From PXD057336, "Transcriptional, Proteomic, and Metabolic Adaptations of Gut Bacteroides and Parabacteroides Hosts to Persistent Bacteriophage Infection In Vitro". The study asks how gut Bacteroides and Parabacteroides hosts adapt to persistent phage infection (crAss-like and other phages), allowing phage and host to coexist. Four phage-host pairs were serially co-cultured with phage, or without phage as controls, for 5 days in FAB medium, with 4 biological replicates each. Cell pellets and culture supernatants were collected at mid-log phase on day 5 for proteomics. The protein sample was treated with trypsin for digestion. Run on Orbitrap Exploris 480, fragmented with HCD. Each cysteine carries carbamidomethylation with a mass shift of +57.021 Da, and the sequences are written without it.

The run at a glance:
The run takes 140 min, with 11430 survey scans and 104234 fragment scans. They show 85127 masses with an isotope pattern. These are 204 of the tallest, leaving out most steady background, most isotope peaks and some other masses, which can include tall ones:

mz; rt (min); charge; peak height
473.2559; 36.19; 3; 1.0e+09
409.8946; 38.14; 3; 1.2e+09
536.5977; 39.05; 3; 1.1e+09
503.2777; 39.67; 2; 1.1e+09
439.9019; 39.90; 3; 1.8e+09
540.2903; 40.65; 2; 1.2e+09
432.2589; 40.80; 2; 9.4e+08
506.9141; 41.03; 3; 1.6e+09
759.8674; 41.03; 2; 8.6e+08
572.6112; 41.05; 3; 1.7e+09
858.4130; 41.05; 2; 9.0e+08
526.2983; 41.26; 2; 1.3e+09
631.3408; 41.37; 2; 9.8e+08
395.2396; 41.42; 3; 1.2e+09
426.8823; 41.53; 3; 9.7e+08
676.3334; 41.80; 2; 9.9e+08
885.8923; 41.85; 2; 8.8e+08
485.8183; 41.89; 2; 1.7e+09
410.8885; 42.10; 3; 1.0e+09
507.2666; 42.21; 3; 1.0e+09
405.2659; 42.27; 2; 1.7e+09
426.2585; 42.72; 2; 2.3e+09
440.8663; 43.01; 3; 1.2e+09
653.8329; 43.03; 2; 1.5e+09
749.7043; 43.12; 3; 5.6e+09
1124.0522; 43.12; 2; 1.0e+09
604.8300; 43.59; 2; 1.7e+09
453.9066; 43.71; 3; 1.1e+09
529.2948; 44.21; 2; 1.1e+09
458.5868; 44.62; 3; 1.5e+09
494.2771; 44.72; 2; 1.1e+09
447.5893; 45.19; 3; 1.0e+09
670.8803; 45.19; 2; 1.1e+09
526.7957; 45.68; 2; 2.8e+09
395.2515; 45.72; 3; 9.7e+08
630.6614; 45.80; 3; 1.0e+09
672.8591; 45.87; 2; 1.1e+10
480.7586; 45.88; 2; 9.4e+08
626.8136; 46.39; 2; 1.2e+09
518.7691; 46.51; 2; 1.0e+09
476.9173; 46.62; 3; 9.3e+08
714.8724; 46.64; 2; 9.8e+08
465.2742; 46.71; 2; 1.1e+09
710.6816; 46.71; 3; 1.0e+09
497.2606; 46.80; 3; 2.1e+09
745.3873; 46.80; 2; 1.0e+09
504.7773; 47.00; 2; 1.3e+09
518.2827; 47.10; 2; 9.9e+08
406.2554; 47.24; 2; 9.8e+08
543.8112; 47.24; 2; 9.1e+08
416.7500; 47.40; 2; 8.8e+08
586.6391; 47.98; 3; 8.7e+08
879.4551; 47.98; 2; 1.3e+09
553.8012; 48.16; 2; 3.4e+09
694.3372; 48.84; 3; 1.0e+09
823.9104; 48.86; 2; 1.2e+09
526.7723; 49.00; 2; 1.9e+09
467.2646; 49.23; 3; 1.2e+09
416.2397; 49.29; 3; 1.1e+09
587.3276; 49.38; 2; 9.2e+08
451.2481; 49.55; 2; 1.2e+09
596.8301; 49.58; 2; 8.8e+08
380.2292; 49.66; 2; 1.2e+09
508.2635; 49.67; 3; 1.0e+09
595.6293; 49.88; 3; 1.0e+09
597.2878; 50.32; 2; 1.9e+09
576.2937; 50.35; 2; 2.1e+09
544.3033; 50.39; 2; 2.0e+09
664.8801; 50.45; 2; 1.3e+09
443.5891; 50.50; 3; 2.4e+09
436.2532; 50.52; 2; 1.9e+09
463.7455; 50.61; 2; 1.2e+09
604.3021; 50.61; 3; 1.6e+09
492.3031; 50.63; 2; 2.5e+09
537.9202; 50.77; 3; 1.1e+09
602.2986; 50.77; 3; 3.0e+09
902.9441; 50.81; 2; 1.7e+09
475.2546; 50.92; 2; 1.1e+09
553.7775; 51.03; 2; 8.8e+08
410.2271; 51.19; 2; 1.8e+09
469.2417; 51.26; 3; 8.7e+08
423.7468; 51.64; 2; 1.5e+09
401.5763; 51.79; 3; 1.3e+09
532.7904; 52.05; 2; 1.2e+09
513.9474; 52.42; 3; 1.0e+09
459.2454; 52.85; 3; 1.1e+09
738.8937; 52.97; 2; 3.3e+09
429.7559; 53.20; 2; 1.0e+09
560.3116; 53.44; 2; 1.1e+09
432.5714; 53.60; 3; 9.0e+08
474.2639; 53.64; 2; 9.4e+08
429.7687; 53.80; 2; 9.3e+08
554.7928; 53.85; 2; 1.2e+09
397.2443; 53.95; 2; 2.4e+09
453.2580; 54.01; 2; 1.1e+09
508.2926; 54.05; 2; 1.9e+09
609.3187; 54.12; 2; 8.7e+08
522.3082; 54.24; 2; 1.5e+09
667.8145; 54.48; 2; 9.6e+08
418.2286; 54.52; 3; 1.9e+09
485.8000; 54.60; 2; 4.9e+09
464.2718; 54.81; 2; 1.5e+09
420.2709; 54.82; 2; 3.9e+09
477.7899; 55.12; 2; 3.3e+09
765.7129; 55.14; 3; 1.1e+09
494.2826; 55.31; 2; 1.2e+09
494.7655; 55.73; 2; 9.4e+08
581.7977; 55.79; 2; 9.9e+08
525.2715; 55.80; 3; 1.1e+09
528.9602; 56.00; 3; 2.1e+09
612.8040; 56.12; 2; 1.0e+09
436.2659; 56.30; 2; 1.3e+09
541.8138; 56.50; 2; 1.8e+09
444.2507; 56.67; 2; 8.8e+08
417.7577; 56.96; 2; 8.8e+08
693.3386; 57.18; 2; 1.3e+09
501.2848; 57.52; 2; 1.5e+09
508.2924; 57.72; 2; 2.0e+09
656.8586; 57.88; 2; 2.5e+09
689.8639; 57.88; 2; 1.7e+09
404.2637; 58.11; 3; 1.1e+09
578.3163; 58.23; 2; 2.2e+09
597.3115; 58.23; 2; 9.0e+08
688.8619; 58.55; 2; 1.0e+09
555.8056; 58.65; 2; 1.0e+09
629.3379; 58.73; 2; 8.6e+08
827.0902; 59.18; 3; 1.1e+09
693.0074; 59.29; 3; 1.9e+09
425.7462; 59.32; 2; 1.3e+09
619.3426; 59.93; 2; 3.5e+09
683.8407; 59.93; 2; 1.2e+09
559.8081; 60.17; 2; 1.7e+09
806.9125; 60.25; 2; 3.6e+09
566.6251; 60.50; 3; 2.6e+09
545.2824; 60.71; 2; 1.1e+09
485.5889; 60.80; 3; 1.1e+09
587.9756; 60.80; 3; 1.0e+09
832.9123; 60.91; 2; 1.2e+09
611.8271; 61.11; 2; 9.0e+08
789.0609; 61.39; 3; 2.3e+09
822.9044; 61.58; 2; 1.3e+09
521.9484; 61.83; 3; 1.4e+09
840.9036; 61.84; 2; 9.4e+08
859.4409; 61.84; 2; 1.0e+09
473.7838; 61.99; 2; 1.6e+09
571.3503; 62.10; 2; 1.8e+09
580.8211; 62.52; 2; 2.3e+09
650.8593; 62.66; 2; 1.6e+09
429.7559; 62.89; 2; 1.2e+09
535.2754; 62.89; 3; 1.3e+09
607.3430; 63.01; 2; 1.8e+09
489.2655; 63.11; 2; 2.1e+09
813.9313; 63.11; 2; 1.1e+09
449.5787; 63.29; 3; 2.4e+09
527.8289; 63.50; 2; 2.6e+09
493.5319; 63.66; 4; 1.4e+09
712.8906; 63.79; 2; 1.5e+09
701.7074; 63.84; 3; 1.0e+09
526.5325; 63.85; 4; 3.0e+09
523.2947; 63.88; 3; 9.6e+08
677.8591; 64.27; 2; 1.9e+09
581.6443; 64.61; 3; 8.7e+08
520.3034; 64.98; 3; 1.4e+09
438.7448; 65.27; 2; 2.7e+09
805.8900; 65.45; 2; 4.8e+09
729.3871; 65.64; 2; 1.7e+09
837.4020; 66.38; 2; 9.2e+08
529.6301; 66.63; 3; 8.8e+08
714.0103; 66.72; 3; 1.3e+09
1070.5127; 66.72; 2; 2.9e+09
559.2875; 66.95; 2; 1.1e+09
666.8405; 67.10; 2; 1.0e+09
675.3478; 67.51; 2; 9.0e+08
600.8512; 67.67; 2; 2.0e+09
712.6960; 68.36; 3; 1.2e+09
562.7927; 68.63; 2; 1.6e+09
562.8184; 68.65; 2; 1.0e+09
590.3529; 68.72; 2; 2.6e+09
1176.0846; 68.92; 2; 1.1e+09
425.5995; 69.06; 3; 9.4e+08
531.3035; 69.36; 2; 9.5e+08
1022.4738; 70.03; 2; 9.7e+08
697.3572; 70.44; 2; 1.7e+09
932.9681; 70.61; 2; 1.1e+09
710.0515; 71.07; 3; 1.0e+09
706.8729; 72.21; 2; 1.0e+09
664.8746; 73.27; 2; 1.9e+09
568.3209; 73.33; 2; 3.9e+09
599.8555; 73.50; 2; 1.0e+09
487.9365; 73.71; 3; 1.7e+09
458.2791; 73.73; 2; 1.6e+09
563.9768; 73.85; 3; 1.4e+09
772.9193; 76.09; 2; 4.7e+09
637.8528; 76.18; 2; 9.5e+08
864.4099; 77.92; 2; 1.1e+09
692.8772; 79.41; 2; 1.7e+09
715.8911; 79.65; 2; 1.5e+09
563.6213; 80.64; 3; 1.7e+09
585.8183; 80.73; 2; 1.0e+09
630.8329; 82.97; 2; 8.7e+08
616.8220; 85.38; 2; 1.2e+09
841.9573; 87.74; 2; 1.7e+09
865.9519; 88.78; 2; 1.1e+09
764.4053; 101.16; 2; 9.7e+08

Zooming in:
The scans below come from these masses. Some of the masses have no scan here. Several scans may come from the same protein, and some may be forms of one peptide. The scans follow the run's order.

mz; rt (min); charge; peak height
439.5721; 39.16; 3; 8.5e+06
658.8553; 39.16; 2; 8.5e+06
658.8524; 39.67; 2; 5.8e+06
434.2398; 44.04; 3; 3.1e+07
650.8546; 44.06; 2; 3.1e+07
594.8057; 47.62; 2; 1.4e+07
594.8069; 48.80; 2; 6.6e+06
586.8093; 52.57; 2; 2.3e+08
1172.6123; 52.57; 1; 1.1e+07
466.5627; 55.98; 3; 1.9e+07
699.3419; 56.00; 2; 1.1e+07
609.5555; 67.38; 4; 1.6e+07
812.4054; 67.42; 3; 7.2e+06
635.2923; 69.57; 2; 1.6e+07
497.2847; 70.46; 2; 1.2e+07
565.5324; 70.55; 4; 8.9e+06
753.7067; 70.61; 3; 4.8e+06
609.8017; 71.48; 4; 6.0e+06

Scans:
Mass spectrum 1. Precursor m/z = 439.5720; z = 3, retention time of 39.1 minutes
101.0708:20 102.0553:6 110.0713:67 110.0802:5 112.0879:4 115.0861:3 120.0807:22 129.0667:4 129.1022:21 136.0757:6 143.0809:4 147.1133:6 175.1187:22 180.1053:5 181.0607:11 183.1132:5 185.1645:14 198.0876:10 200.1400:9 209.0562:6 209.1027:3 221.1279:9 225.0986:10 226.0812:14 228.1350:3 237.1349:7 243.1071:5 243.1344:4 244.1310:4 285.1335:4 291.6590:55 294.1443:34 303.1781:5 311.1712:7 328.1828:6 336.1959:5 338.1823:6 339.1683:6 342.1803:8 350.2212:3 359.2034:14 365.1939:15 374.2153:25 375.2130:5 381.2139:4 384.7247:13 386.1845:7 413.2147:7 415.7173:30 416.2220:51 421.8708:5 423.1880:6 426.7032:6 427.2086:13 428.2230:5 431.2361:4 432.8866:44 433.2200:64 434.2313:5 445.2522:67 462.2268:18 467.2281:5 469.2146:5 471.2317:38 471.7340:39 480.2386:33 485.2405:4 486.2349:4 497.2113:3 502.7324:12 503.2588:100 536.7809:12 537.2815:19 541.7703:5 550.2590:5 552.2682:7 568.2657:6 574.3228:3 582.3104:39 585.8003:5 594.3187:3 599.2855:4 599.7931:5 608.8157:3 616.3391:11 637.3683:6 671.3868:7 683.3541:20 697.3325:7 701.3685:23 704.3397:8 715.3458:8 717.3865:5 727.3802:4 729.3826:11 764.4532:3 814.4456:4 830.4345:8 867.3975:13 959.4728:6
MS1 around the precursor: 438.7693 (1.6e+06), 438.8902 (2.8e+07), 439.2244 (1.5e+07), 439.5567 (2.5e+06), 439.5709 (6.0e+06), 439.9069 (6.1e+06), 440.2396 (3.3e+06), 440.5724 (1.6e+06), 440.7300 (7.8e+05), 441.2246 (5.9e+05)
Hits:
- KM(ox)GVAPTISGPSR: 90%
- KMGVAP(ox)TISGPSR: 5%
Ions assigned (first sequence):
- 112.09: imm R-NH3
- 175.12: y1
- 180.11: y3++
- 228.14: int. GVA
- 243.13: b5-H2O++
- 291.66: b6-H2O++
- 342.18: y3-NH3
- 359.20: y3
- 416.22: y4
- 434.23: y9-H2O++
- 485.24: y5-H2O
- 486.23: b5-NH3
- 503.26: b5
- 582.31: b6-H2O
- 585.80: y12-H2O++
- 616.34: y6
- 637.37: b7-CH4SO
- 683.35: b7-H2O
- 701.37: b7
- 717.39: y7
- 814.45: b8

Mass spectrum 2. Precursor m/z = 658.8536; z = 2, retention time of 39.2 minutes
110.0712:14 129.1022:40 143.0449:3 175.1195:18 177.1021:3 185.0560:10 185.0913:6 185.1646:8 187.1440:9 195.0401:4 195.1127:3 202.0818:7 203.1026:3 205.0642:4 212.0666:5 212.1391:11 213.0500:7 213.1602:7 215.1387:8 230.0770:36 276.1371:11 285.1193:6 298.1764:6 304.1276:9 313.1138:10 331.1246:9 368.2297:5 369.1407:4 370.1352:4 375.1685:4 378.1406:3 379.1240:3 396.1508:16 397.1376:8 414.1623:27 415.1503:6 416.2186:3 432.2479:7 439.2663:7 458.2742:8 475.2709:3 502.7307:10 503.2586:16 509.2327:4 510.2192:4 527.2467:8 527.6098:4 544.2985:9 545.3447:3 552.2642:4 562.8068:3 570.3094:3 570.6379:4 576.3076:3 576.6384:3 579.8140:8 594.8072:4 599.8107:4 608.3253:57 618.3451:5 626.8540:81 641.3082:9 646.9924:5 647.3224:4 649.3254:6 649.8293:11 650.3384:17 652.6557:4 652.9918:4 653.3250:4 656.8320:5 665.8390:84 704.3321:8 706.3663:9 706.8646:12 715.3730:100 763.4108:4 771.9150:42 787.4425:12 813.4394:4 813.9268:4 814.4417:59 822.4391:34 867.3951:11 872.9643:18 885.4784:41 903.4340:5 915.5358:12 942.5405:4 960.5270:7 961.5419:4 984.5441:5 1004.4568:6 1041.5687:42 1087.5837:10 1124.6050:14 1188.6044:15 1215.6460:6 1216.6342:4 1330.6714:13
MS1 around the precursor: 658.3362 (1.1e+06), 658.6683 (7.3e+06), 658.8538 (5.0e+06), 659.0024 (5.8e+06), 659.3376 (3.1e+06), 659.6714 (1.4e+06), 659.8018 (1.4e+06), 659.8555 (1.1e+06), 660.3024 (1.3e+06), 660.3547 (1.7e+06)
Same neutral mass as scan 1, in a different charge state and at about the same time. Shared peaks include that scan's b5, b8, y1 and y4.
Hits:
- KM(ox)GVAPTISGPSR: 99%
Ions assigned:
- 175.12: y1
- 212.14: b2-CH4SO
- 276.14: b2
- 368.23: b4-CH4SO
- 416.22: y4
- 439.27: b5-CH4SO
- 475.27: a5
- 503.26: b5
- 562.81: y12-CH4SO++
- 594.81: y12++
- 626.85: precursor-CH4SO++
- 650.34: precursor-NH3++
- 814.44: b8
- 885.48: y9
- 984.54: y10
- 1041.57: y11
- 1124.61: y12-CH4SO
- 1188.60: y12

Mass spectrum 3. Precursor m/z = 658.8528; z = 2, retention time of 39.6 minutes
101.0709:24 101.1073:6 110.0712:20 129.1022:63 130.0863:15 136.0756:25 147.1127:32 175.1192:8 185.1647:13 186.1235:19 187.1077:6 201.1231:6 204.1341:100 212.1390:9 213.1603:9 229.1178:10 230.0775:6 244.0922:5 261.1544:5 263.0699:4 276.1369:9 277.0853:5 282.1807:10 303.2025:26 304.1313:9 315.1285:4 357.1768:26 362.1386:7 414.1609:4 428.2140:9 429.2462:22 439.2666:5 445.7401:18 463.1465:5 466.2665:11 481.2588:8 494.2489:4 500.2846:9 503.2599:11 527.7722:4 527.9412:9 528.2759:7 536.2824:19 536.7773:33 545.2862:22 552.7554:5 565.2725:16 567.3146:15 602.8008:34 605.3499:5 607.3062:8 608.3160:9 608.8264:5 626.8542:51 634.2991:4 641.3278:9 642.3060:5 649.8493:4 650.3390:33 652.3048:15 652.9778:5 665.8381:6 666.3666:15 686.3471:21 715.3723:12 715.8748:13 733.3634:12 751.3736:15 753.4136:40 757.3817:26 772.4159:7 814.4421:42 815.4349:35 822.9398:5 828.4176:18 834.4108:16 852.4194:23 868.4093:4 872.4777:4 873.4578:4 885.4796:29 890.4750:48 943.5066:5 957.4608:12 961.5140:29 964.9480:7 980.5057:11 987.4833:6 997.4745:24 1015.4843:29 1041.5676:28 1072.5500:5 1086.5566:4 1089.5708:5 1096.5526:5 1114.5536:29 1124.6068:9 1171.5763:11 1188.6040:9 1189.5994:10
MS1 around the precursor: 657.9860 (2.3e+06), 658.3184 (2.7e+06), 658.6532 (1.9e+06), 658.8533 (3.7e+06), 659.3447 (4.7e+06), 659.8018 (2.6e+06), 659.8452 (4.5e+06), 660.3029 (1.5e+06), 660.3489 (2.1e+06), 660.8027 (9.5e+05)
Same precursor as scan 2 and at about the same time. The peaks in common include that scan's b2, b5, b8, y1, y9, y11 and y12.
Hits:
- KM(ox)GVAPTISGPSR: 90%
Ions assigned:
- 101.11: a1
- 175.12: y1
- 212.14: b2-CH4SO
- 276.14: b2
- 439.27: b5-CH4SO
- 503.26: b5
- 528.28: b11++
- 626.85: precursor-CH4SO++
- 649.85: precursor-H2O++
- 650.34: precursor-NH3++
- 814.44: b8
- 885.48: y9
- 1041.57: y11
- 1124.61: y12-CH4SO
- 1171.58: y12-NH3
- 1188.60: y12
- 1189.60: y12 iso1
Probably mixed in: VDM(ox)EAAGEAPANK (2+), giving y1 147.11, y2 261.15, b3 362.14, y4 429.25, y5 500.28, y7 686.35, y8 757.38, y9 828.42, y10 957.46

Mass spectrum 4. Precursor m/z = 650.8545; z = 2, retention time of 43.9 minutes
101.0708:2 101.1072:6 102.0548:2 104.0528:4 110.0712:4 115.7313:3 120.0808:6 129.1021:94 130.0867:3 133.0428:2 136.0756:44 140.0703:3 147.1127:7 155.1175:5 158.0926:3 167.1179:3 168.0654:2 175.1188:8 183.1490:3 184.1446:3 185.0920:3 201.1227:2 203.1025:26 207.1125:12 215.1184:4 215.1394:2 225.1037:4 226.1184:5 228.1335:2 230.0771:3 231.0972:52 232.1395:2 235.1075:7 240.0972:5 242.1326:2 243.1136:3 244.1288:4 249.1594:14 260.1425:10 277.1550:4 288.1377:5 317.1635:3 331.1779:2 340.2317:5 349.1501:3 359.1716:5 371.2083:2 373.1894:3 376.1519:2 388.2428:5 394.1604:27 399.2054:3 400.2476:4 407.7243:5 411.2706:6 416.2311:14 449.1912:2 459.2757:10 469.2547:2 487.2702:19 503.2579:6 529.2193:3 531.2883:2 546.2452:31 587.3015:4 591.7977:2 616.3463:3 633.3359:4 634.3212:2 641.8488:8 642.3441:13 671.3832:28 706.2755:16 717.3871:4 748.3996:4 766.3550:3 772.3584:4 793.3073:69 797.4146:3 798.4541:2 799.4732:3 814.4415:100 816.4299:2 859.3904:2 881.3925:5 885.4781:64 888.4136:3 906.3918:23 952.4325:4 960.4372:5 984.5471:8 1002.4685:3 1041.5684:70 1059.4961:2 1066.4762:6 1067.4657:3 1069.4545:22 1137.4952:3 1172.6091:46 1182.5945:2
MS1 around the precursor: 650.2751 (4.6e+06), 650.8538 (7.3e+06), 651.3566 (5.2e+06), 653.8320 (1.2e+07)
Compared with scan 3, this peptide measures about 16.00 Da lighter. Recurring here: that scan's y1 and y11. Shifted by that mass: scan 3's b2 to 260.14, b5 to 487.27, b8 to 798.45, y12 to 1172.61.
Hits:
- KMGVAPTISGPSR: 99%
Ions assigned:
- 101.11: a1
- 104.05: imm M
- 158.09: y1-NH3
- 175.12: y1
- 228.13: int. GVA
- 242.13: b2-H2O
- 243.11: b2-NH3
- 260.14: b2
- 288.14: int. MGV
- 317.16: b3
- 359.17: int. MGVA
- 399.21: b4-NH3
- 407.72: y8++
- 416.23: b4
- 459.28: a5
- 469.25: b5-H2O
- 487.27: b5
- 503.26: y5
- 616.35: y6
- 641.85: precursor-H2O++
- 642.34: precursor-NH3++
- 717.39: y7
- 797.41: y8-NH3
- 798.45: b8
- 814.44: y8
- 885.48: b9
- 984.55: y10
- 1041.57: y11
- 1172.61: y12
Probably mixed in: TEYISCPGCGR (2+), giving b2 231.10, y2 232.14, b3 394.16, y4 449.19, y5 546.25, y6 706.28, y7 793.31, y8 906.39, y9 1069.45

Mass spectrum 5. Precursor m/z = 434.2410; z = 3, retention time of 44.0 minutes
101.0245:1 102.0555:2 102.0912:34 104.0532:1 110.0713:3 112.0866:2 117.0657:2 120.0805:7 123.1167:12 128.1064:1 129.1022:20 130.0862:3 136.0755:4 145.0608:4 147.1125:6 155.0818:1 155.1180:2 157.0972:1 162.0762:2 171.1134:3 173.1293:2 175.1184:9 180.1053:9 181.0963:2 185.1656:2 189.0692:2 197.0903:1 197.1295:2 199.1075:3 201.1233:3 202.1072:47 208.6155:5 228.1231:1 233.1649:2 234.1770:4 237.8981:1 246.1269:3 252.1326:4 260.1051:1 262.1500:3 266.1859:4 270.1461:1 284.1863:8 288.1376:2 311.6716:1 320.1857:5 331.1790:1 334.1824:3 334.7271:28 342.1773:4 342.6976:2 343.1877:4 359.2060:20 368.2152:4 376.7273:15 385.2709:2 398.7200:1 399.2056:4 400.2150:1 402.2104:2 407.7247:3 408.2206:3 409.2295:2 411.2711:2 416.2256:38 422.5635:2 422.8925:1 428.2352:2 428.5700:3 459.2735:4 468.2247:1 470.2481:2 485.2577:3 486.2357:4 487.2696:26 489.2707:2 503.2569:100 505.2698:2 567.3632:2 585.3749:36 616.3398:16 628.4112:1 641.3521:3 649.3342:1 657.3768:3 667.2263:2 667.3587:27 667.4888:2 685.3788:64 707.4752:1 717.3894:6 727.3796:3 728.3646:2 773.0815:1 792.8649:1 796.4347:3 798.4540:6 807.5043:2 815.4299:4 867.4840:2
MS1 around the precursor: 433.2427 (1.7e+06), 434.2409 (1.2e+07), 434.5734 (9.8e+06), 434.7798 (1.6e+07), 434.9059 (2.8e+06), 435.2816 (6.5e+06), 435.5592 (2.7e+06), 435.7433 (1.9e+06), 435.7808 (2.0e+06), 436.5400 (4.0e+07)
The same neutral mass as scan 4, in a different charge state and at about the same time. Recurring here: scan 4's b5, b8, y1, y5, y6, y7 and y8++.
Hits:
- KMGVAPTISGPSR: 99%
Ions assigned:
- 104.05: imm M
- 112.09: imm R-NH3
- 117.07: int. SG-CO
- 129.10: int. GV-CO
- 145.06: int. SG
- 155.08: int. GP
- 157.10: int. GV
- 171.11: int. VA
- 173.13: int. IS-CO
- 175.12: y1
- 180.11: y3++
- 181.10: int. PT-H2O
- 189.07: int. MG
- 199.11: int. PT
- 201.12: int. IS
- 208.62: y4++
- 252.13: y5++
- 262.15: y2
- 270.15: int. APT
- 288.14: int. MGV
- 334.18: b7-H2O++
- 342.18: y3-NH3
- 343.19: b7++
- 359.21: y3
- 398.72: y8-H2O++
- 399.21: b4-NH3
- 407.72: y8++
- 428.24: precursor-H2O+++
- 428.57: precursor-NH3+++
- 459.27: a5
- 470.25: b5-NH3
- 486.24: y5-NH3
- 487.27: b5
- 503.26: y5
- 616.34: y6
- 657.38: a7
- 667.36: b7-H2O
- 685.38: b7
- 717.39: y7
- 796.43: y8-H2O
- 798.45: b8
- 867.48: b9-H2O

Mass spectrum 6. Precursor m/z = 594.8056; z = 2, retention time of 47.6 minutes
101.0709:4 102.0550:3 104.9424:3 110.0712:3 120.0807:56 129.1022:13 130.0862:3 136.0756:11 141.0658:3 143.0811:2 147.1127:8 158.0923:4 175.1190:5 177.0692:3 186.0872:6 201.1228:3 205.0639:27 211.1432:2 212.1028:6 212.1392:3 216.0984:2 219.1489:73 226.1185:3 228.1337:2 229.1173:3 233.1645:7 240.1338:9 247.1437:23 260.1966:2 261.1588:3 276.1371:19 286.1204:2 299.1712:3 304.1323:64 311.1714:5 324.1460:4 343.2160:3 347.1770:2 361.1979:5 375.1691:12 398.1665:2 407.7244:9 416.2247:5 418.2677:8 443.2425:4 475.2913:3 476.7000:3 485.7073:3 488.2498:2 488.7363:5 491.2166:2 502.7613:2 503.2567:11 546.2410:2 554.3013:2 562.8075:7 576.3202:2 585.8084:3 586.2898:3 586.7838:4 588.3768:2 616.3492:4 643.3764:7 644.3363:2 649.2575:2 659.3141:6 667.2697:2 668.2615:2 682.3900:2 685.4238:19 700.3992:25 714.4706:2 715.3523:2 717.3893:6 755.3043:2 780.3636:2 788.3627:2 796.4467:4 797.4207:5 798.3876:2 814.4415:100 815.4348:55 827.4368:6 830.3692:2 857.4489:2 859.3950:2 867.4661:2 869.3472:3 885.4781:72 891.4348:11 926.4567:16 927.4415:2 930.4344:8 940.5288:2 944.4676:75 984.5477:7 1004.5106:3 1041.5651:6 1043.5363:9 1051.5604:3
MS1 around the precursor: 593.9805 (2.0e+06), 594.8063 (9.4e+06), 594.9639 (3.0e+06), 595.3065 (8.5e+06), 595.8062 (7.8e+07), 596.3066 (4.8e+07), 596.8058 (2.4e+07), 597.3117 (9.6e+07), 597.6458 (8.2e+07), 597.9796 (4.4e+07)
Against scan 3, the neutral mass is about 128.09 Da lighter. Shared peaks include that scan's y1, y9 and y11. Shifted by that mass: scan 3's b5 to 375.17 (b4 here).
Hits:
- M(ox)GVAPTISGPSR: 99%
Ions assigned:
- 141.07: b2-CH4SO
- 158.09: y1-NH3
- 175.12: y1
- 177.07: a2
- 205.06: b2
- 228.13: int. GVA
- 240.13: b3-CH4SO
- 276.14: a3
- 286.12: b3-H2O
- 304.13: b3
- 311.17: b4-CH4SO
- 347.18: a4
- 375.17: b4
- 407.72: y8++
- 416.22: y4
- 443.24: y9++
- 503.26: y5
- 562.81: precursor-CH4SO++
- 586.29: precursor-NH3++
- 717.39: y7
- 797.42: y8-NH3
- 814.44: y8
- 867.47: y9-H2O
- 885.48: y9
- 984.55: y10
- 1041.57: y11

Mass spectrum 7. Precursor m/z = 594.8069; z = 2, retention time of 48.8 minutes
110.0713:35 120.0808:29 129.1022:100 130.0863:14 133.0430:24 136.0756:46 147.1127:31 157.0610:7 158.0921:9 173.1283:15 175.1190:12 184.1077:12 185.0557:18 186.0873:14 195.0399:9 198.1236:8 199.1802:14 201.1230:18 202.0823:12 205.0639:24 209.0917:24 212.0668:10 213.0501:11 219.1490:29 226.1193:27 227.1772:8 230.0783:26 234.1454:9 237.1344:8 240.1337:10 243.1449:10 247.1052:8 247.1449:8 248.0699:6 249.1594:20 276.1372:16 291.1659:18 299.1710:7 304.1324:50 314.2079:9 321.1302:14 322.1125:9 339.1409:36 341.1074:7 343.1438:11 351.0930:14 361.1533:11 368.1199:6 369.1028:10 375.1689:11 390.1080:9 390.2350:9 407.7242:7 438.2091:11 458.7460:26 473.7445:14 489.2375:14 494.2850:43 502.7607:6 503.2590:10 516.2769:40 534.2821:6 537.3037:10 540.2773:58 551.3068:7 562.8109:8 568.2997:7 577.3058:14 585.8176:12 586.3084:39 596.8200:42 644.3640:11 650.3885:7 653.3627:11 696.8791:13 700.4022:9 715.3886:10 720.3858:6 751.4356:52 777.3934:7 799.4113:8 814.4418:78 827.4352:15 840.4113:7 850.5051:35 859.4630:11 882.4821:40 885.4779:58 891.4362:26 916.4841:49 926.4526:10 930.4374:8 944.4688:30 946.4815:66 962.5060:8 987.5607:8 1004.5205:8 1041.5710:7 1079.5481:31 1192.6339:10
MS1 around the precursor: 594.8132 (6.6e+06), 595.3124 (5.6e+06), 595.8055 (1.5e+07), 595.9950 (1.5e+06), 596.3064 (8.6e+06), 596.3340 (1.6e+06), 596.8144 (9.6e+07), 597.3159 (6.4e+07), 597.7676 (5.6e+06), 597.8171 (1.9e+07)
The same precursor as scan 6. The peaks in common include scan 6's b3, b4, y1, y5, y8, y8++, y9 and y11.
Hits:
- M(ox)GVAPTISGPSR: 90%
Ions assigned:
- 158.09: y1-NH3
- 175.12: y1
- 205.06: b2
- 240.13: b3-CH4SO
- 276.14: a3
- 304.13: b3
- 375.17: b4
- 407.72: y8++
- 503.26: y5
- 814.44: y8
- 885.48: y9
- 1041.57: y11
Probably mixed in: SNHVTLFVGSK (2+), giving y1 147.11, b2 202.08, y2 234.15, y3 291.17, b3 339.14, y4 390.24, b4 438.21, y5 537.30, y6 650.39, y7 751.44, b7 799.41, y8 850.51, y9 987.56

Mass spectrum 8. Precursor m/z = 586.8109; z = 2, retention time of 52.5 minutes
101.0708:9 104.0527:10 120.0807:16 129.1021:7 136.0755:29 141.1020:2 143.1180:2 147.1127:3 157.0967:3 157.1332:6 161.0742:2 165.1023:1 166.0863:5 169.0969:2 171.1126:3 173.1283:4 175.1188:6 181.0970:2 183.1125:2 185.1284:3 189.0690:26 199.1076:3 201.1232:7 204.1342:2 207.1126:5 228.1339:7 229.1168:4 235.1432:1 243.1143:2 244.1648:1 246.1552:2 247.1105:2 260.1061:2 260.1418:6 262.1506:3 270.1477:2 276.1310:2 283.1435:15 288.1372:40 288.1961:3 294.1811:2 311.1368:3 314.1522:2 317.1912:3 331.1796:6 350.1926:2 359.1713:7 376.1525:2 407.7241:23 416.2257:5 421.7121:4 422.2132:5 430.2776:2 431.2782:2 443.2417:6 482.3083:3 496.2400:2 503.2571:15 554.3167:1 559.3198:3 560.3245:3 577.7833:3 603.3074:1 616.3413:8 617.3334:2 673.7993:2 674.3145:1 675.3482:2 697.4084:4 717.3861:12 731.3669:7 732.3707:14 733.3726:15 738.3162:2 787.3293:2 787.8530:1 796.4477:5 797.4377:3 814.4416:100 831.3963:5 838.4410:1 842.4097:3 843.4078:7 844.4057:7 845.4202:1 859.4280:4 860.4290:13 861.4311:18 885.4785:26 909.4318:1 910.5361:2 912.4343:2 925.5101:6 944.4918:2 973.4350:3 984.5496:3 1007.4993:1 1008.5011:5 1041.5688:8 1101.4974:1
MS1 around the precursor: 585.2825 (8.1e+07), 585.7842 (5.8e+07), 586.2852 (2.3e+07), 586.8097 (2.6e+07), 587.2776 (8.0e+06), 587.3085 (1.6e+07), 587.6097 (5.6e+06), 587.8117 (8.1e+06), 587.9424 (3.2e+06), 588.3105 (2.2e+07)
Compared with scan 6, this peptide measures about 15.99 Da lighter. Shared peaks include that scan's y5, y7, y8, y8++, y9, y9++, y10 and y11. Shifted by that mass: scan 6's b2 to 189.07, b3 to 288.14, b4 to 359.17.
Hits:
- MGVAPTISGPSR: 99%
Ions assigned:
- 104.05: imm M
- 129.10: int. GV-CO
- 141.10: int. AP-CO
- 143.12: int. VA-CO
- 157.10: int. GV
- 161.07: a2
- 169.10: int. AP
- 171.11: int. VA
- 173.13: int. IS-CO
- 175.12: y1
- 181.10: int. PT-H2O
- 183.11: int. IS-H2O
- 189.07: b2
- 199.11: int. PT
- 201.12: int. IS
- 228.13: int. GVA
- 260.14: a3
- 262.15: y2
- 288.14: b3
- 331.18: a4
- 350.19: y7-H2O++
- 359.17: b4
- 407.72: y8++
- 416.23: y4
- 443.24: y9++
- 503.26: y5
- 616.34: y6
- 717.39: y7
- 814.44: y8
- 885.48: y9
- 984.55: y10
- 1041.57: y11
Probably mixed in: YFQGDELAAR (2+), giving y2 246.16, b2 311.14, y3 317.19, y4 430.28, y5 559.32, y7 731.37, y8 859.43

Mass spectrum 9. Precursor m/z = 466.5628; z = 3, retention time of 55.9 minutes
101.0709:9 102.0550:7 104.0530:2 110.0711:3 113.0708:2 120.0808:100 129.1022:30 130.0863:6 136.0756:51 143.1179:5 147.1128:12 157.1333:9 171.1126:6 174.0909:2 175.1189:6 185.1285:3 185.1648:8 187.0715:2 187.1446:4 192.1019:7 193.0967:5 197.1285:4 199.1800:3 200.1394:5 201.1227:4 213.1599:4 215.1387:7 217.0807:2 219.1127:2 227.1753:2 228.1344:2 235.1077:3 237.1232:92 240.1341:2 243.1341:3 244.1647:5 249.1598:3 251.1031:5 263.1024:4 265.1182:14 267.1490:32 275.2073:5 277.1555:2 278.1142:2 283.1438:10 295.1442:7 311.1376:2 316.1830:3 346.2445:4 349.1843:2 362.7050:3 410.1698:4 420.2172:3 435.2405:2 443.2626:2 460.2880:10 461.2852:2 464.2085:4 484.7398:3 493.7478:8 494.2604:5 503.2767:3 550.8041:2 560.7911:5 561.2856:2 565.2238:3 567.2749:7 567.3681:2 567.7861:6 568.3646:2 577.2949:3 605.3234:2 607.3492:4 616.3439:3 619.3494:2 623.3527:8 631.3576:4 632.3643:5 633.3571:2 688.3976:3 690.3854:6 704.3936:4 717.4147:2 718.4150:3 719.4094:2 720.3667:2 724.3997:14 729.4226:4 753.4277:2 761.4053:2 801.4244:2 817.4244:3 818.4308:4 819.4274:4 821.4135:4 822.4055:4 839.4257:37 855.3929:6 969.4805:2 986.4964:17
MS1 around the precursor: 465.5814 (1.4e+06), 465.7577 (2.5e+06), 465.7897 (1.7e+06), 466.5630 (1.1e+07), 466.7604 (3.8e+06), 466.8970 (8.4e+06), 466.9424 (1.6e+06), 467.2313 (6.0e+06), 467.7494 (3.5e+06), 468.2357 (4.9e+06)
Hits:
- TYFFDTYNAKK: 99%
Ions assigned:
- 120.08: imm F
- 129.10: y1-H2O
- 130.09: y1-NH3
- 136.08: imm Y
- 147.11: y1
- 200.14: int. AK
- 217.08: int. DT
- 235.11: int. FD-CO
- 237.12: a2
- 263.10: int. FD
- 265.12: b2
- 267.15: int. FF-CO
- 275.21: y2
- 278.11: int. YN
- 283.14: int. YF-CO
- 295.14: int. FF
- 311.14: int. YF
- 346.24: y3
- 362.71: y6++
- 410.17: int. FFD
- 420.22: y7++
- 443.26: y4-NH3
- 460.29: y4
- 484.74: y8-H2O++
- 493.75: y8++
- 623.35: y5
- 724.40: y6
- 821.41: y7-H2O
- 822.41: y7-NH3
- 839.43: y7
- 986.50: y8

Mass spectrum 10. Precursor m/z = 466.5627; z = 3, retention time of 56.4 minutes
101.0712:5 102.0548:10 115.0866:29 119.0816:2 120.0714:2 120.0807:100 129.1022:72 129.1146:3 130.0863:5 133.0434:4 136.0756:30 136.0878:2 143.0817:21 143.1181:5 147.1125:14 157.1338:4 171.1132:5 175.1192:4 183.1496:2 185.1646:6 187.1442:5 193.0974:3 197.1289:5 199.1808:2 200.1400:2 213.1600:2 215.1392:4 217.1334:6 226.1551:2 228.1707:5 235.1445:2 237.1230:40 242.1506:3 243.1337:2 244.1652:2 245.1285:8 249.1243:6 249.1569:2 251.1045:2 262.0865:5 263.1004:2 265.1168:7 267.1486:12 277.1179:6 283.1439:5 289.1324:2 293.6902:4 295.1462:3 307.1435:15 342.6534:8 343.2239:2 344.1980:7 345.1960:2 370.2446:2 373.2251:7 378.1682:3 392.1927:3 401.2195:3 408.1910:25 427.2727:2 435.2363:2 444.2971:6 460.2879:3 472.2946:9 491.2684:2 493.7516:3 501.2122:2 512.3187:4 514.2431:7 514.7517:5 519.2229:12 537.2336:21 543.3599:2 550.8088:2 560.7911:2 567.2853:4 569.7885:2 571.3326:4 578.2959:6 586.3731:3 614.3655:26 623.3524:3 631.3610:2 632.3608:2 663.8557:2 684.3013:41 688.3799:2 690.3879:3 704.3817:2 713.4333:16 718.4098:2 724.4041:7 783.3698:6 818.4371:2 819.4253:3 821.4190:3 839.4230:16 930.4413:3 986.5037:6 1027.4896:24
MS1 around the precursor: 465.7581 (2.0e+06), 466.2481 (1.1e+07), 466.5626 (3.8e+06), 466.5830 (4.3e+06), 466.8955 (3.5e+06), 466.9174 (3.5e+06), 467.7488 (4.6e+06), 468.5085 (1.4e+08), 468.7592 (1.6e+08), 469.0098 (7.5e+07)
Same precursor as scan 9 and at about the same time. The peaks in common include that scan's b2, y1, y4, y5, y6, y7, y8 and y8++.
Hits:
- TYFFDTYNAKK: 99%
Ions assigned:
- 120.08: imm F
- 129.10: y1-H2O
- 130.09: y1-NH3
- 136.08: imm Y
- 147.11: y1
- 237.12: a2
- 265.12: b2
- 460.29: y4
- 493.75: y8++
- 567.29: y9++
- 623.35: y5
- 724.40: y6
- 821.42: y7-H2O
- 839.42: y7
- 986.50: y8
Probably mixed in: AAVKPFVFETCK (3+), giving b2 143.08, b3 242.15, y2 307.14, b4 370.24, y3 408.19, y4 537.23, b6 614.37, y5 684.30, b7 713.43, y6 783.37, y7 930.44, y8 1027.49

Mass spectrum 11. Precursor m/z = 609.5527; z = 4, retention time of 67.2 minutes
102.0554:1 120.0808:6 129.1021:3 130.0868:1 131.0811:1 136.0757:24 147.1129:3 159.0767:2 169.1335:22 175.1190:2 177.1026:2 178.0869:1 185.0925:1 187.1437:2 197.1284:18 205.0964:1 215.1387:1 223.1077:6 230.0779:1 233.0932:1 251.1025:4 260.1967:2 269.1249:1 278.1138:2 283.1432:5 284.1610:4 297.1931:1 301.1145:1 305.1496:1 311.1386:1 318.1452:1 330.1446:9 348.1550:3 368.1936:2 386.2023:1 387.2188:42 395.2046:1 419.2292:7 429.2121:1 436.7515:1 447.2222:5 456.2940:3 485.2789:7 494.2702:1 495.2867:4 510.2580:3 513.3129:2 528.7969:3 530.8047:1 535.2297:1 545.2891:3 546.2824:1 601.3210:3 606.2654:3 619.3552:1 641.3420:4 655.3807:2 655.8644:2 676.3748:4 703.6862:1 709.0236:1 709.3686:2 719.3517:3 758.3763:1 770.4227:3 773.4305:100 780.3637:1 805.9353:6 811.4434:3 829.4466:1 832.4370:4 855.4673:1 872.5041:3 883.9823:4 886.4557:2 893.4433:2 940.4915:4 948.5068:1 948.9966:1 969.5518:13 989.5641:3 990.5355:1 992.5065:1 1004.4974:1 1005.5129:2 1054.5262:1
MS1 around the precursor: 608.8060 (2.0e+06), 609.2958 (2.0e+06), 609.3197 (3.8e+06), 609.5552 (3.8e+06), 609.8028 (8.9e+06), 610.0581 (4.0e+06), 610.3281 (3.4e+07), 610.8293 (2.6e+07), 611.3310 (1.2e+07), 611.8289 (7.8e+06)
Hits:
- YFDNEGVATEHRPIFENGVLK: 99%
Ions assigned:
- 102.06: imm E
- 120.08: imm F
- 129.10: y1-H2O
- 130.09: y1-NH3
- 136.08: imm Y
- 147.11: y1
- 260.20: y2
- 283.14: a2
- 311.14: b2
- 395.20: y7-NH3++
- 655.38: y11++
- 709.02: y19+++
- 770.42: y13++
- 805.94: y14++
- 855.47: y15++
- 883.98: y16++
- 948.51: y17++
- 1005.51: y18++
- 1054.53: y19-NH3++
Probably mixed in: YSPVPGYPALR (2+), giving y1 175.12, b2 251.10, b3 348.16, b4 447.22, y4 456.29, y5 619.36, y6 676.37, y7 773.43, y8 872.50, y9 969.55

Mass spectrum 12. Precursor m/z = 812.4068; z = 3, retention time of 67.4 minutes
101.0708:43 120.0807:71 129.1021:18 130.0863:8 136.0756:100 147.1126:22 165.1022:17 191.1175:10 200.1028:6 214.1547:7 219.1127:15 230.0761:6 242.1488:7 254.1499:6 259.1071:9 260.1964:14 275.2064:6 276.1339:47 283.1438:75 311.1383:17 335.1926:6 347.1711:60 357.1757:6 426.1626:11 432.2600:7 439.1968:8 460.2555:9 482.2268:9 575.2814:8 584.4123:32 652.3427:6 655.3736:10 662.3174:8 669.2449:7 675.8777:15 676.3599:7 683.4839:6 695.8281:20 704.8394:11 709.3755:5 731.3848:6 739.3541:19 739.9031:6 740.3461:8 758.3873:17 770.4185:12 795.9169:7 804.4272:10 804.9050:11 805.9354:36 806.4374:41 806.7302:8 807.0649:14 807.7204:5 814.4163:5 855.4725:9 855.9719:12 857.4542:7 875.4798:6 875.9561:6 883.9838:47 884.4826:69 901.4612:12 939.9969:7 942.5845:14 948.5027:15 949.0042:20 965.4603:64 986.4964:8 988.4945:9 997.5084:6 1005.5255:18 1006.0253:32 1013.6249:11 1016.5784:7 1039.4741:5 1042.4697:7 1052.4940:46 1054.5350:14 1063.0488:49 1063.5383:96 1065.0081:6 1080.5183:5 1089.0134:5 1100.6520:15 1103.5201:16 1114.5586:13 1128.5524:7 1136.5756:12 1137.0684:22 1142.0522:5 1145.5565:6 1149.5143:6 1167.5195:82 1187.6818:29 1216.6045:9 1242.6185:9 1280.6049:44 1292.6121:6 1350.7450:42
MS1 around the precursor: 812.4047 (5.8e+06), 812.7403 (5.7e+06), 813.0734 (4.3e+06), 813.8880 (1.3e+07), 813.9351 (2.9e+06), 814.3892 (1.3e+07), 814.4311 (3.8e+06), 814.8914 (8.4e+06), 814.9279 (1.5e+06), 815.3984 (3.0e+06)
The same neutral mass as scan 11, in a different charge state and at about the same time. The peaks in common include scan 11's y2, y11++, y13++, y14++, y15++, y16++, y17++ and y18++.
Hits:
- YFDNEGVATEHRPIFENGVLK: 99%
Ions assigned:
- 120.08: imm F
- 129.10: y1-H2O
- 130.09: y1-NH3
- 136.08: imm Y
- 147.11: y1
- 260.20: y2
- 283.14: a2
- 311.14: b2
- 357.18: int. EGVA
- 426.16: b3
- 439.20: int. ATEH
- 655.37: y11++
- 669.24: b5
- 770.42: y13++
- 805.94: y14++
- 806.44: y7
- 806.73: precursor-NH3+++
- 807.06: precursor-NH3+++ iso1
- 855.47: y15++
- 855.97: y15++ iso1
- 875.48: y16-NH3++
- 883.98: y16++
- 884.48: y16++ iso1
- 940.00: y17-NH3++
- 948.50: y17++
- 949.00: y17++ iso1
- 1005.53: y18++
- 1006.03: y18++ iso1
- 1016.58: y9
- 1054.54: y19-NH3++
- 1063.05: y19++
- 1136.58: y20++
- 1137.07: y20++ iso1

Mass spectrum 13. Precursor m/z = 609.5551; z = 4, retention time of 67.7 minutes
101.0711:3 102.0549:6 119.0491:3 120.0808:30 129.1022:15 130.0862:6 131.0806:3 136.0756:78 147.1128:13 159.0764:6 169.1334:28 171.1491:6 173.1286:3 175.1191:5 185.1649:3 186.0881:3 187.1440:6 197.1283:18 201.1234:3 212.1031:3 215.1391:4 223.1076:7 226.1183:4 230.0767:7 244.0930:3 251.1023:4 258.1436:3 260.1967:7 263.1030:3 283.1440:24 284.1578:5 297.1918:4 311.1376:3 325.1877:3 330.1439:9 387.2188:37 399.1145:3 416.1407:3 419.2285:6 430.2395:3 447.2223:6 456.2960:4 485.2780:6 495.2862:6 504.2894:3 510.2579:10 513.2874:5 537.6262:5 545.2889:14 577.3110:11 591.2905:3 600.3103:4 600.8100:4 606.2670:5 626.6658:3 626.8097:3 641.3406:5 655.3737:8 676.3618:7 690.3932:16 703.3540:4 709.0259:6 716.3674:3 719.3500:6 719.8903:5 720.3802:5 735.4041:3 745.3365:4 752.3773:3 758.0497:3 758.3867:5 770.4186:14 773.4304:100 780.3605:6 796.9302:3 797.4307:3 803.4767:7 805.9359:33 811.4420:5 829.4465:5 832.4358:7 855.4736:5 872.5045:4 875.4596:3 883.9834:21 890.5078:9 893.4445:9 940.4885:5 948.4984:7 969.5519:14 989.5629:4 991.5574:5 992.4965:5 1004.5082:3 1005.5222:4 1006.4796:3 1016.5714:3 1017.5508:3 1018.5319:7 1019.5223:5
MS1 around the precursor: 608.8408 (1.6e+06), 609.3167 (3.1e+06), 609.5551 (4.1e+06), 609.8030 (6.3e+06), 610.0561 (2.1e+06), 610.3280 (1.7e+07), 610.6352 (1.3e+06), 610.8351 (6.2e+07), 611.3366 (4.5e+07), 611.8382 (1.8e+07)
Same neutral mass as scan 12, in a different charge state and at about the same time. Shared peaks include scan 12's y9, y11++, y13++, y14++, y15++, y16++, y17++ and y18++.
Hits:
- YFDNEGVATEHRPIFENGVLK: 99%
Ions assigned:
- 102.05: imm E
- 120.08: imm F
- 129.10: y1-H2O
- 130.09: y1-NH3
- 136.08: imm Y
- 147.11: y1
- 260.20: y2
- 283.14: a2
- 311.14: b2
- 416.14: int. DNEG
- 537.63: y14+++
- 655.37: y11++
- 709.03: y19+++
- 719.89: y12++
- 758.05: y20+++
- 758.39: y20+++ iso1
- 770.42: y13++
- 796.93: y14-H2O++
- 797.43: y14-NH3++
- 805.94: y14++
- 855.47: y15++
- 875.46: y16-NH3++
- 883.98: y16++
- 948.50: y17++
- 1005.52: y18++
- 1016.57: y9
Probably mixed in: YSPVPGYPALR (2+), giving y1 175.12, b2 251.10, b4 447.22, y4 456.30, y7 773.43, y8 872.50, y9 969.55

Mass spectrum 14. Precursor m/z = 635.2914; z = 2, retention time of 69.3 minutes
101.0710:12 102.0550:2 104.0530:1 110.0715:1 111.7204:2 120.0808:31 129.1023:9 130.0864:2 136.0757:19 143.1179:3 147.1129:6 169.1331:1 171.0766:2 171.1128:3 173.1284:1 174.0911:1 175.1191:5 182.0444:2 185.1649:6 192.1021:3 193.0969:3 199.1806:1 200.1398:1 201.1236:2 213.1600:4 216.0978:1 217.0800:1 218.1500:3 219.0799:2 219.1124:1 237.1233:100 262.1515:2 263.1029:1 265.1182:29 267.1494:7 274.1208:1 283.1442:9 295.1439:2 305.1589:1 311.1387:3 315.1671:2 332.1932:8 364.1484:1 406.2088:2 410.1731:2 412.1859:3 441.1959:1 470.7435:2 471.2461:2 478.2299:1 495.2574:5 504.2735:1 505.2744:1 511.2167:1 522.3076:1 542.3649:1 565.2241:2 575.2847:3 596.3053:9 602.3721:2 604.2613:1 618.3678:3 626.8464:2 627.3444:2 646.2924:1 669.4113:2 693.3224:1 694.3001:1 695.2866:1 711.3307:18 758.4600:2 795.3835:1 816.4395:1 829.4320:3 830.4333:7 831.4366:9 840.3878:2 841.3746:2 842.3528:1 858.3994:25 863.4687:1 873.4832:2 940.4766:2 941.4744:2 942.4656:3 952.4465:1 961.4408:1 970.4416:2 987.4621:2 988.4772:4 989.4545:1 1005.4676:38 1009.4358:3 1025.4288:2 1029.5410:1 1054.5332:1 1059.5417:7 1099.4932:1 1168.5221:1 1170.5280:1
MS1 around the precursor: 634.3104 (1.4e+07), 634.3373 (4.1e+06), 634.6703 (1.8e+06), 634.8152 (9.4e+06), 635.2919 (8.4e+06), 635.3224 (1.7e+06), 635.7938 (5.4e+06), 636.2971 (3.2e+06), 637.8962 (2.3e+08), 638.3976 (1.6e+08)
Relative to scan 10, this peptide measures about 128.10 Da lighter. Shared peaks include that scan's b2 and y1. Moved by the same mass: scan 10's y4 to 332.19 (y3 here), y5 to 495.26 (y4 here), y6 to 596.31 (y5 here), y7 to 711.33 (y6 here), y8 to 858.40 (y7 here).
Hits:
- TYFFDTYNAK: 99%
Ions assigned:
- 120.08: imm F
- 129.10: y1-H2O
- 130.09: y1-NH3
- 136.08: imm Y
- 147.11: y1
- 200.14: y2-H2O
- 201.12: y2-NH3
- 217.08: int. DT
- 218.15: y2
- 237.12: a2
- 263.10: int. FD
- 265.12: b2
- 267.15: int. FF-CO
- 283.14: int. YF-CO
- 295.14: int. FF
- 311.14: int. YF
- 315.17: y3-NH3
- 332.19: y3
- 364.15: int. FDT
- 410.17: int. FFD
- 412.19: b3
- 478.23: y4-NH3
- 495.26: y4
- 511.22: int. FFDT
- 596.31: y5
- 693.32: y6-H2O
- 694.30: y6-NH3
- 711.33: y6
- 840.39: y7-H2O
- 841.37: y7-NH3
- 858.40: y7
- 987.46: y8-H2O
- 1005.47: y8
- 1168.52: y9

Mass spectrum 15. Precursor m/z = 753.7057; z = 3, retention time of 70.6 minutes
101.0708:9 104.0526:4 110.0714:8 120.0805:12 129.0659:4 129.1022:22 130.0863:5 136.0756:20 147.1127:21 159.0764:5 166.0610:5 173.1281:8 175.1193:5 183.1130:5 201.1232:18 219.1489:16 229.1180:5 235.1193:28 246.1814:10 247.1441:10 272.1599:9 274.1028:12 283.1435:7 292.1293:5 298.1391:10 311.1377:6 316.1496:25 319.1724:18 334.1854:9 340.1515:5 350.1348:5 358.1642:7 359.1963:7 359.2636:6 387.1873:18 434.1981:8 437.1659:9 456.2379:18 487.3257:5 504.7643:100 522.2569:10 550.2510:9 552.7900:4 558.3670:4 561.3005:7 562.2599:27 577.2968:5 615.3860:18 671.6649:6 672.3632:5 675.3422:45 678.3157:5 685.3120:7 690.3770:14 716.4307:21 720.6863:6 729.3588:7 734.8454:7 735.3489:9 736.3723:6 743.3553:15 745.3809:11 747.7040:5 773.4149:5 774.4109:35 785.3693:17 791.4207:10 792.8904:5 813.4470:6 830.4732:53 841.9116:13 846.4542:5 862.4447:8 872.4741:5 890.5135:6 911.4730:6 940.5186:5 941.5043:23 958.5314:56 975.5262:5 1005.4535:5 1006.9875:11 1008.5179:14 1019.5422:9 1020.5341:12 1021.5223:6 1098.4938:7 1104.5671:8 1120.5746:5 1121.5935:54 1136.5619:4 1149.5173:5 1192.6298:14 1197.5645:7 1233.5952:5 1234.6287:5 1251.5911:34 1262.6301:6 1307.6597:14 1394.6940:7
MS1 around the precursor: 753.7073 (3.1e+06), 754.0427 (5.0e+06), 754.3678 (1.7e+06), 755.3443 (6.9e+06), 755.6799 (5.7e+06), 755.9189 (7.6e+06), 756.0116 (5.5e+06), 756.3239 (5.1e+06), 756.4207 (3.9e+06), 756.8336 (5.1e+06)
Hits:
- VFSDKLTVMDDPHVIGAN(deam)GSR: 98%
Ions assigned:
- 101.07: int. GA-CO
- 104.05: imm M
- 110.07: imm H
- 120.08: imm F
- 129.07: int. GA
- 173.13: int. TV-CO
- 175.12: y1
- 183.11: int. TV-H2O
- 201.12: int. TV
- 219.15: a2
- 235.12: int. PH
- 247.14: b2
- 319.17: y3
- 334.19: int. PHV
- 350.13: int. FSD
- 434.20: y4
- 456.24: y9++
- 504.76: y10++
- 562.26: y6
- 577.30: b5
- 671.66: y19+++
- 675.34: y7
- 685.31: y13++
- 690.38: b6
- 720.69: y20+++
- 734.85: y14++
- 735.35: y14++ iso1
- 743.36: b13++
- 747.70: precursor-H2O+++
- 773.41: b7-H2O
- 774.41: y8
- 785.37: y15++
- 792.89: b14++
- 841.91: y16++
- 911.47: y9
- 1006.99: y19++
- 1008.52: y10
- 1136.56: b10
- 1251.59: b11

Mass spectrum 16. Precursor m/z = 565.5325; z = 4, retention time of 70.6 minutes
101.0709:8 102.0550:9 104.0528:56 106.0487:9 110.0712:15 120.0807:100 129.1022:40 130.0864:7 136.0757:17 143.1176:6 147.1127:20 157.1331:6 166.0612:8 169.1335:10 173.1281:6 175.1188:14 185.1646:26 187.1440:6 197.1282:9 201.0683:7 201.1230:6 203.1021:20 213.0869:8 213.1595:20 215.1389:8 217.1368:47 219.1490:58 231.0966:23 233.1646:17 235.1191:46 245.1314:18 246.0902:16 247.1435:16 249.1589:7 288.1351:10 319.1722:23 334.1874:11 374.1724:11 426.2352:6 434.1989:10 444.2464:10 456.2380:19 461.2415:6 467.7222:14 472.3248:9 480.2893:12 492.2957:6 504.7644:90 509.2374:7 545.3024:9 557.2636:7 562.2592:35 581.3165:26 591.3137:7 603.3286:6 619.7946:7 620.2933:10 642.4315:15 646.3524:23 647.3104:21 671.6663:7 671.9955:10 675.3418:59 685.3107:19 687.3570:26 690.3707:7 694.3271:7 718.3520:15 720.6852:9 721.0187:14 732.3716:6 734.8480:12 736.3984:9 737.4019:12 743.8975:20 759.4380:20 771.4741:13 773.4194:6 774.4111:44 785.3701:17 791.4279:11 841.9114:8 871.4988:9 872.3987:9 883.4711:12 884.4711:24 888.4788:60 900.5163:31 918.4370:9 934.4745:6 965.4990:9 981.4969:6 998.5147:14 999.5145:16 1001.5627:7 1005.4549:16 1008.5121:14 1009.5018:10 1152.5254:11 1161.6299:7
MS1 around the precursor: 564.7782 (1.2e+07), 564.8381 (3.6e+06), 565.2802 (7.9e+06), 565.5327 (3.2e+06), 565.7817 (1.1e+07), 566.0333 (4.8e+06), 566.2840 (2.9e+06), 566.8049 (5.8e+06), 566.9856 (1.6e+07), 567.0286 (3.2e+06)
Same neutral mass as scan 15, in a different charge state and at about the same time. Shared peaks include scan 15's y10, y10++, y13++, y14++, y15++, y16++, y19+++ and y20+++.
Hits:
- VFSDKLTVMDDPHVIGAN(deam)GSR: 98%
Ions assigned:
- 104.05: imm M
- 110.07: imm H
- 120.08: imm F
- 175.12: y1
- 219.15: a2
- 247.14: b2
- 319.17: y3
- 334.19: int. PHV
- 434.20: y4
- 444.25: int. SDKL
- 456.24: y9++
- 504.76: y10++
- 562.26: y6
- 619.79: y12++
- 620.29: y12++ iso1
- 671.67: y19+++
- 672.00: y19+++ iso1
- 675.34: y7
- 685.31: y13++
- 720.69: y20+++
- 721.02: y20+++ iso1
- 734.85: y14++
- 773.42: b7-H2O
- 774.41: y8
- 785.37: y15++
- 791.43: b7
- 841.91: y16++
- 1008.51: y10

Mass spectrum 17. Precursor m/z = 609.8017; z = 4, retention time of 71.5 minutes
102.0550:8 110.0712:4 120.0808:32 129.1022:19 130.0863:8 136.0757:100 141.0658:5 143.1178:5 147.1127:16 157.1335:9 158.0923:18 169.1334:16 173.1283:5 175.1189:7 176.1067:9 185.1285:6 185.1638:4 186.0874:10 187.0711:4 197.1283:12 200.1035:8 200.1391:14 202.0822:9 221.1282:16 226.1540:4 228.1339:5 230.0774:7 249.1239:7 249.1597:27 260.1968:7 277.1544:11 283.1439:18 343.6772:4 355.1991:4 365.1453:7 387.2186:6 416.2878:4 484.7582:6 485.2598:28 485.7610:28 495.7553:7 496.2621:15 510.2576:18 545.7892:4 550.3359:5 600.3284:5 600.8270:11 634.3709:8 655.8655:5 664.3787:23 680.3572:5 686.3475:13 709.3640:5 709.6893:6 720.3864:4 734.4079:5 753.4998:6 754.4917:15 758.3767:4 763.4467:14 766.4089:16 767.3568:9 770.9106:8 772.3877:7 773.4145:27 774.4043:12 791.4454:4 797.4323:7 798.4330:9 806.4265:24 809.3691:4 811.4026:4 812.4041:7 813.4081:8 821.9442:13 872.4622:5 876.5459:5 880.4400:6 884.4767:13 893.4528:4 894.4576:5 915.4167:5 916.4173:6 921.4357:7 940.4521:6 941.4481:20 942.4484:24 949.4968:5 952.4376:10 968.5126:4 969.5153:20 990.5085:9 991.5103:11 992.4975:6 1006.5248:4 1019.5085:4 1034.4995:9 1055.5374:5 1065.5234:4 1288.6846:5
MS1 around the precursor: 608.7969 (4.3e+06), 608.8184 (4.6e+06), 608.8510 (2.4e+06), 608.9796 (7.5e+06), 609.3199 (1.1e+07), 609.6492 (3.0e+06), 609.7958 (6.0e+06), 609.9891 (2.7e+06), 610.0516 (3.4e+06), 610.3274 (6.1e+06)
Against scan 12, this peptide measures about 0.98 Da heavier. Shared peaks include that scan's y1 and y2. Shifted by that mass, divided by the ion's charge: that scan's y11++ to 655.87, y13++ to 770.91, y14++ to 806.43, y16++ to 884.48.
Hits:
- YFDNEGVATEHRPIFEN(deam)GVLK: 75%
- something unlisted: 25%
Ions assigned:
- 102.06: imm E
- 110.07: imm H
- 120.08: imm F
- 129.10: y1-H2O
- 130.09: y1-NH3
- 136.08: imm Y
- 147.11: y1
- 228.13: int. GVA
- 260.20: y2
- 283.14: a2
- 416.29: y4
- 655.87: y11++
- 709.36: y19+++
- 720.39: y12++
- 758.38: y20+++
- 770.91: y13++
- 797.43: y14-H2O++
- 806.43: y14++
- 884.48: y16++

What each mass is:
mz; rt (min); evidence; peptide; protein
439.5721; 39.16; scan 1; KM(ox)GVAPTISGPSR (site uncertain); TldD/PmbA family protein (A0A139KUP4)
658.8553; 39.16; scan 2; KM(ox)GVAPTISGPSR; TldD/PmbA family protein (A0A139KUP4)
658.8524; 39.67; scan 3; KM(ox)GVAPTISGPSR; TldD/PmbA family protein (A0A139KUP4)
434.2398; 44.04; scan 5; KMGVAPTISGPSR; TldD/PmbA family protein (A0A139KUP4)
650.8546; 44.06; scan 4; KMGVAPTISGPSR; TldD/PmbA family protein (A0A139KUP4)
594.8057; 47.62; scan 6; M(ox)GVAPTISGPSR; TldD/PmbA family protein (A0A139KUP4)
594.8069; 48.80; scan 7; M(ox)GVAPTISGPSR; TldD/PmbA family protein (A0A139KUP4)
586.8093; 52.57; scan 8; MGVAPTISGPSR; TldD/PmbA family protein (A0A139KUP4)
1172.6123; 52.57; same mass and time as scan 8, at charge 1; MGVAPTISGPSR; TldD/PmbA family protein (A0A139KUP4)
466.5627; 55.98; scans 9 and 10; TYFFDTYNAKK; TldD/PmbA family protein (A0A139KUP4)
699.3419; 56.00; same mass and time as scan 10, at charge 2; TYFFDTYNAKK; TldD/PmbA family protein (A0A139KUP4)
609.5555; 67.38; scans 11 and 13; YFDNEGVATEHRPIFENGVLK; TldD/PmbA family protein (A0A139KUP4)
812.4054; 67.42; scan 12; YFDNEGVATEHRPIFENGVLK; TldD/PmbA family protein (A0A139KUP4)
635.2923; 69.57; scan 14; TYFFDTYNAK; TldD/PmbA family protein (A0A139KUP4)
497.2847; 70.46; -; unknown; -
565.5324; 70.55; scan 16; VFSDKLTVMDDPHVIGAN(deam)GSR; TldD/PmbA family protein (A0A139KUP4)
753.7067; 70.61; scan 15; VFSDKLTVMDDPHVIGAN(deam)GSR; TldD/PmbA family protein (A0A139KUP4)
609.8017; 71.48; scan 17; YFDNEGVATEHRPIFEN(deam)GVLK (uncertain); TldD/PmbA family protein (A0A139KUP4), if the peptide is right

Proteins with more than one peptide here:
- Scans 1, 2, 3, 4, 5, 6, 7, 8, 9, 10, 11, 12, 13, 14, 15 and 16: 6 peptides of TldD/PmbA family protein (DWX27_19765, A0A139KUP4, Bacteroides intestinalis). These scans cover residues 275-339 of its 439 residues. Scan 17 may belong here too.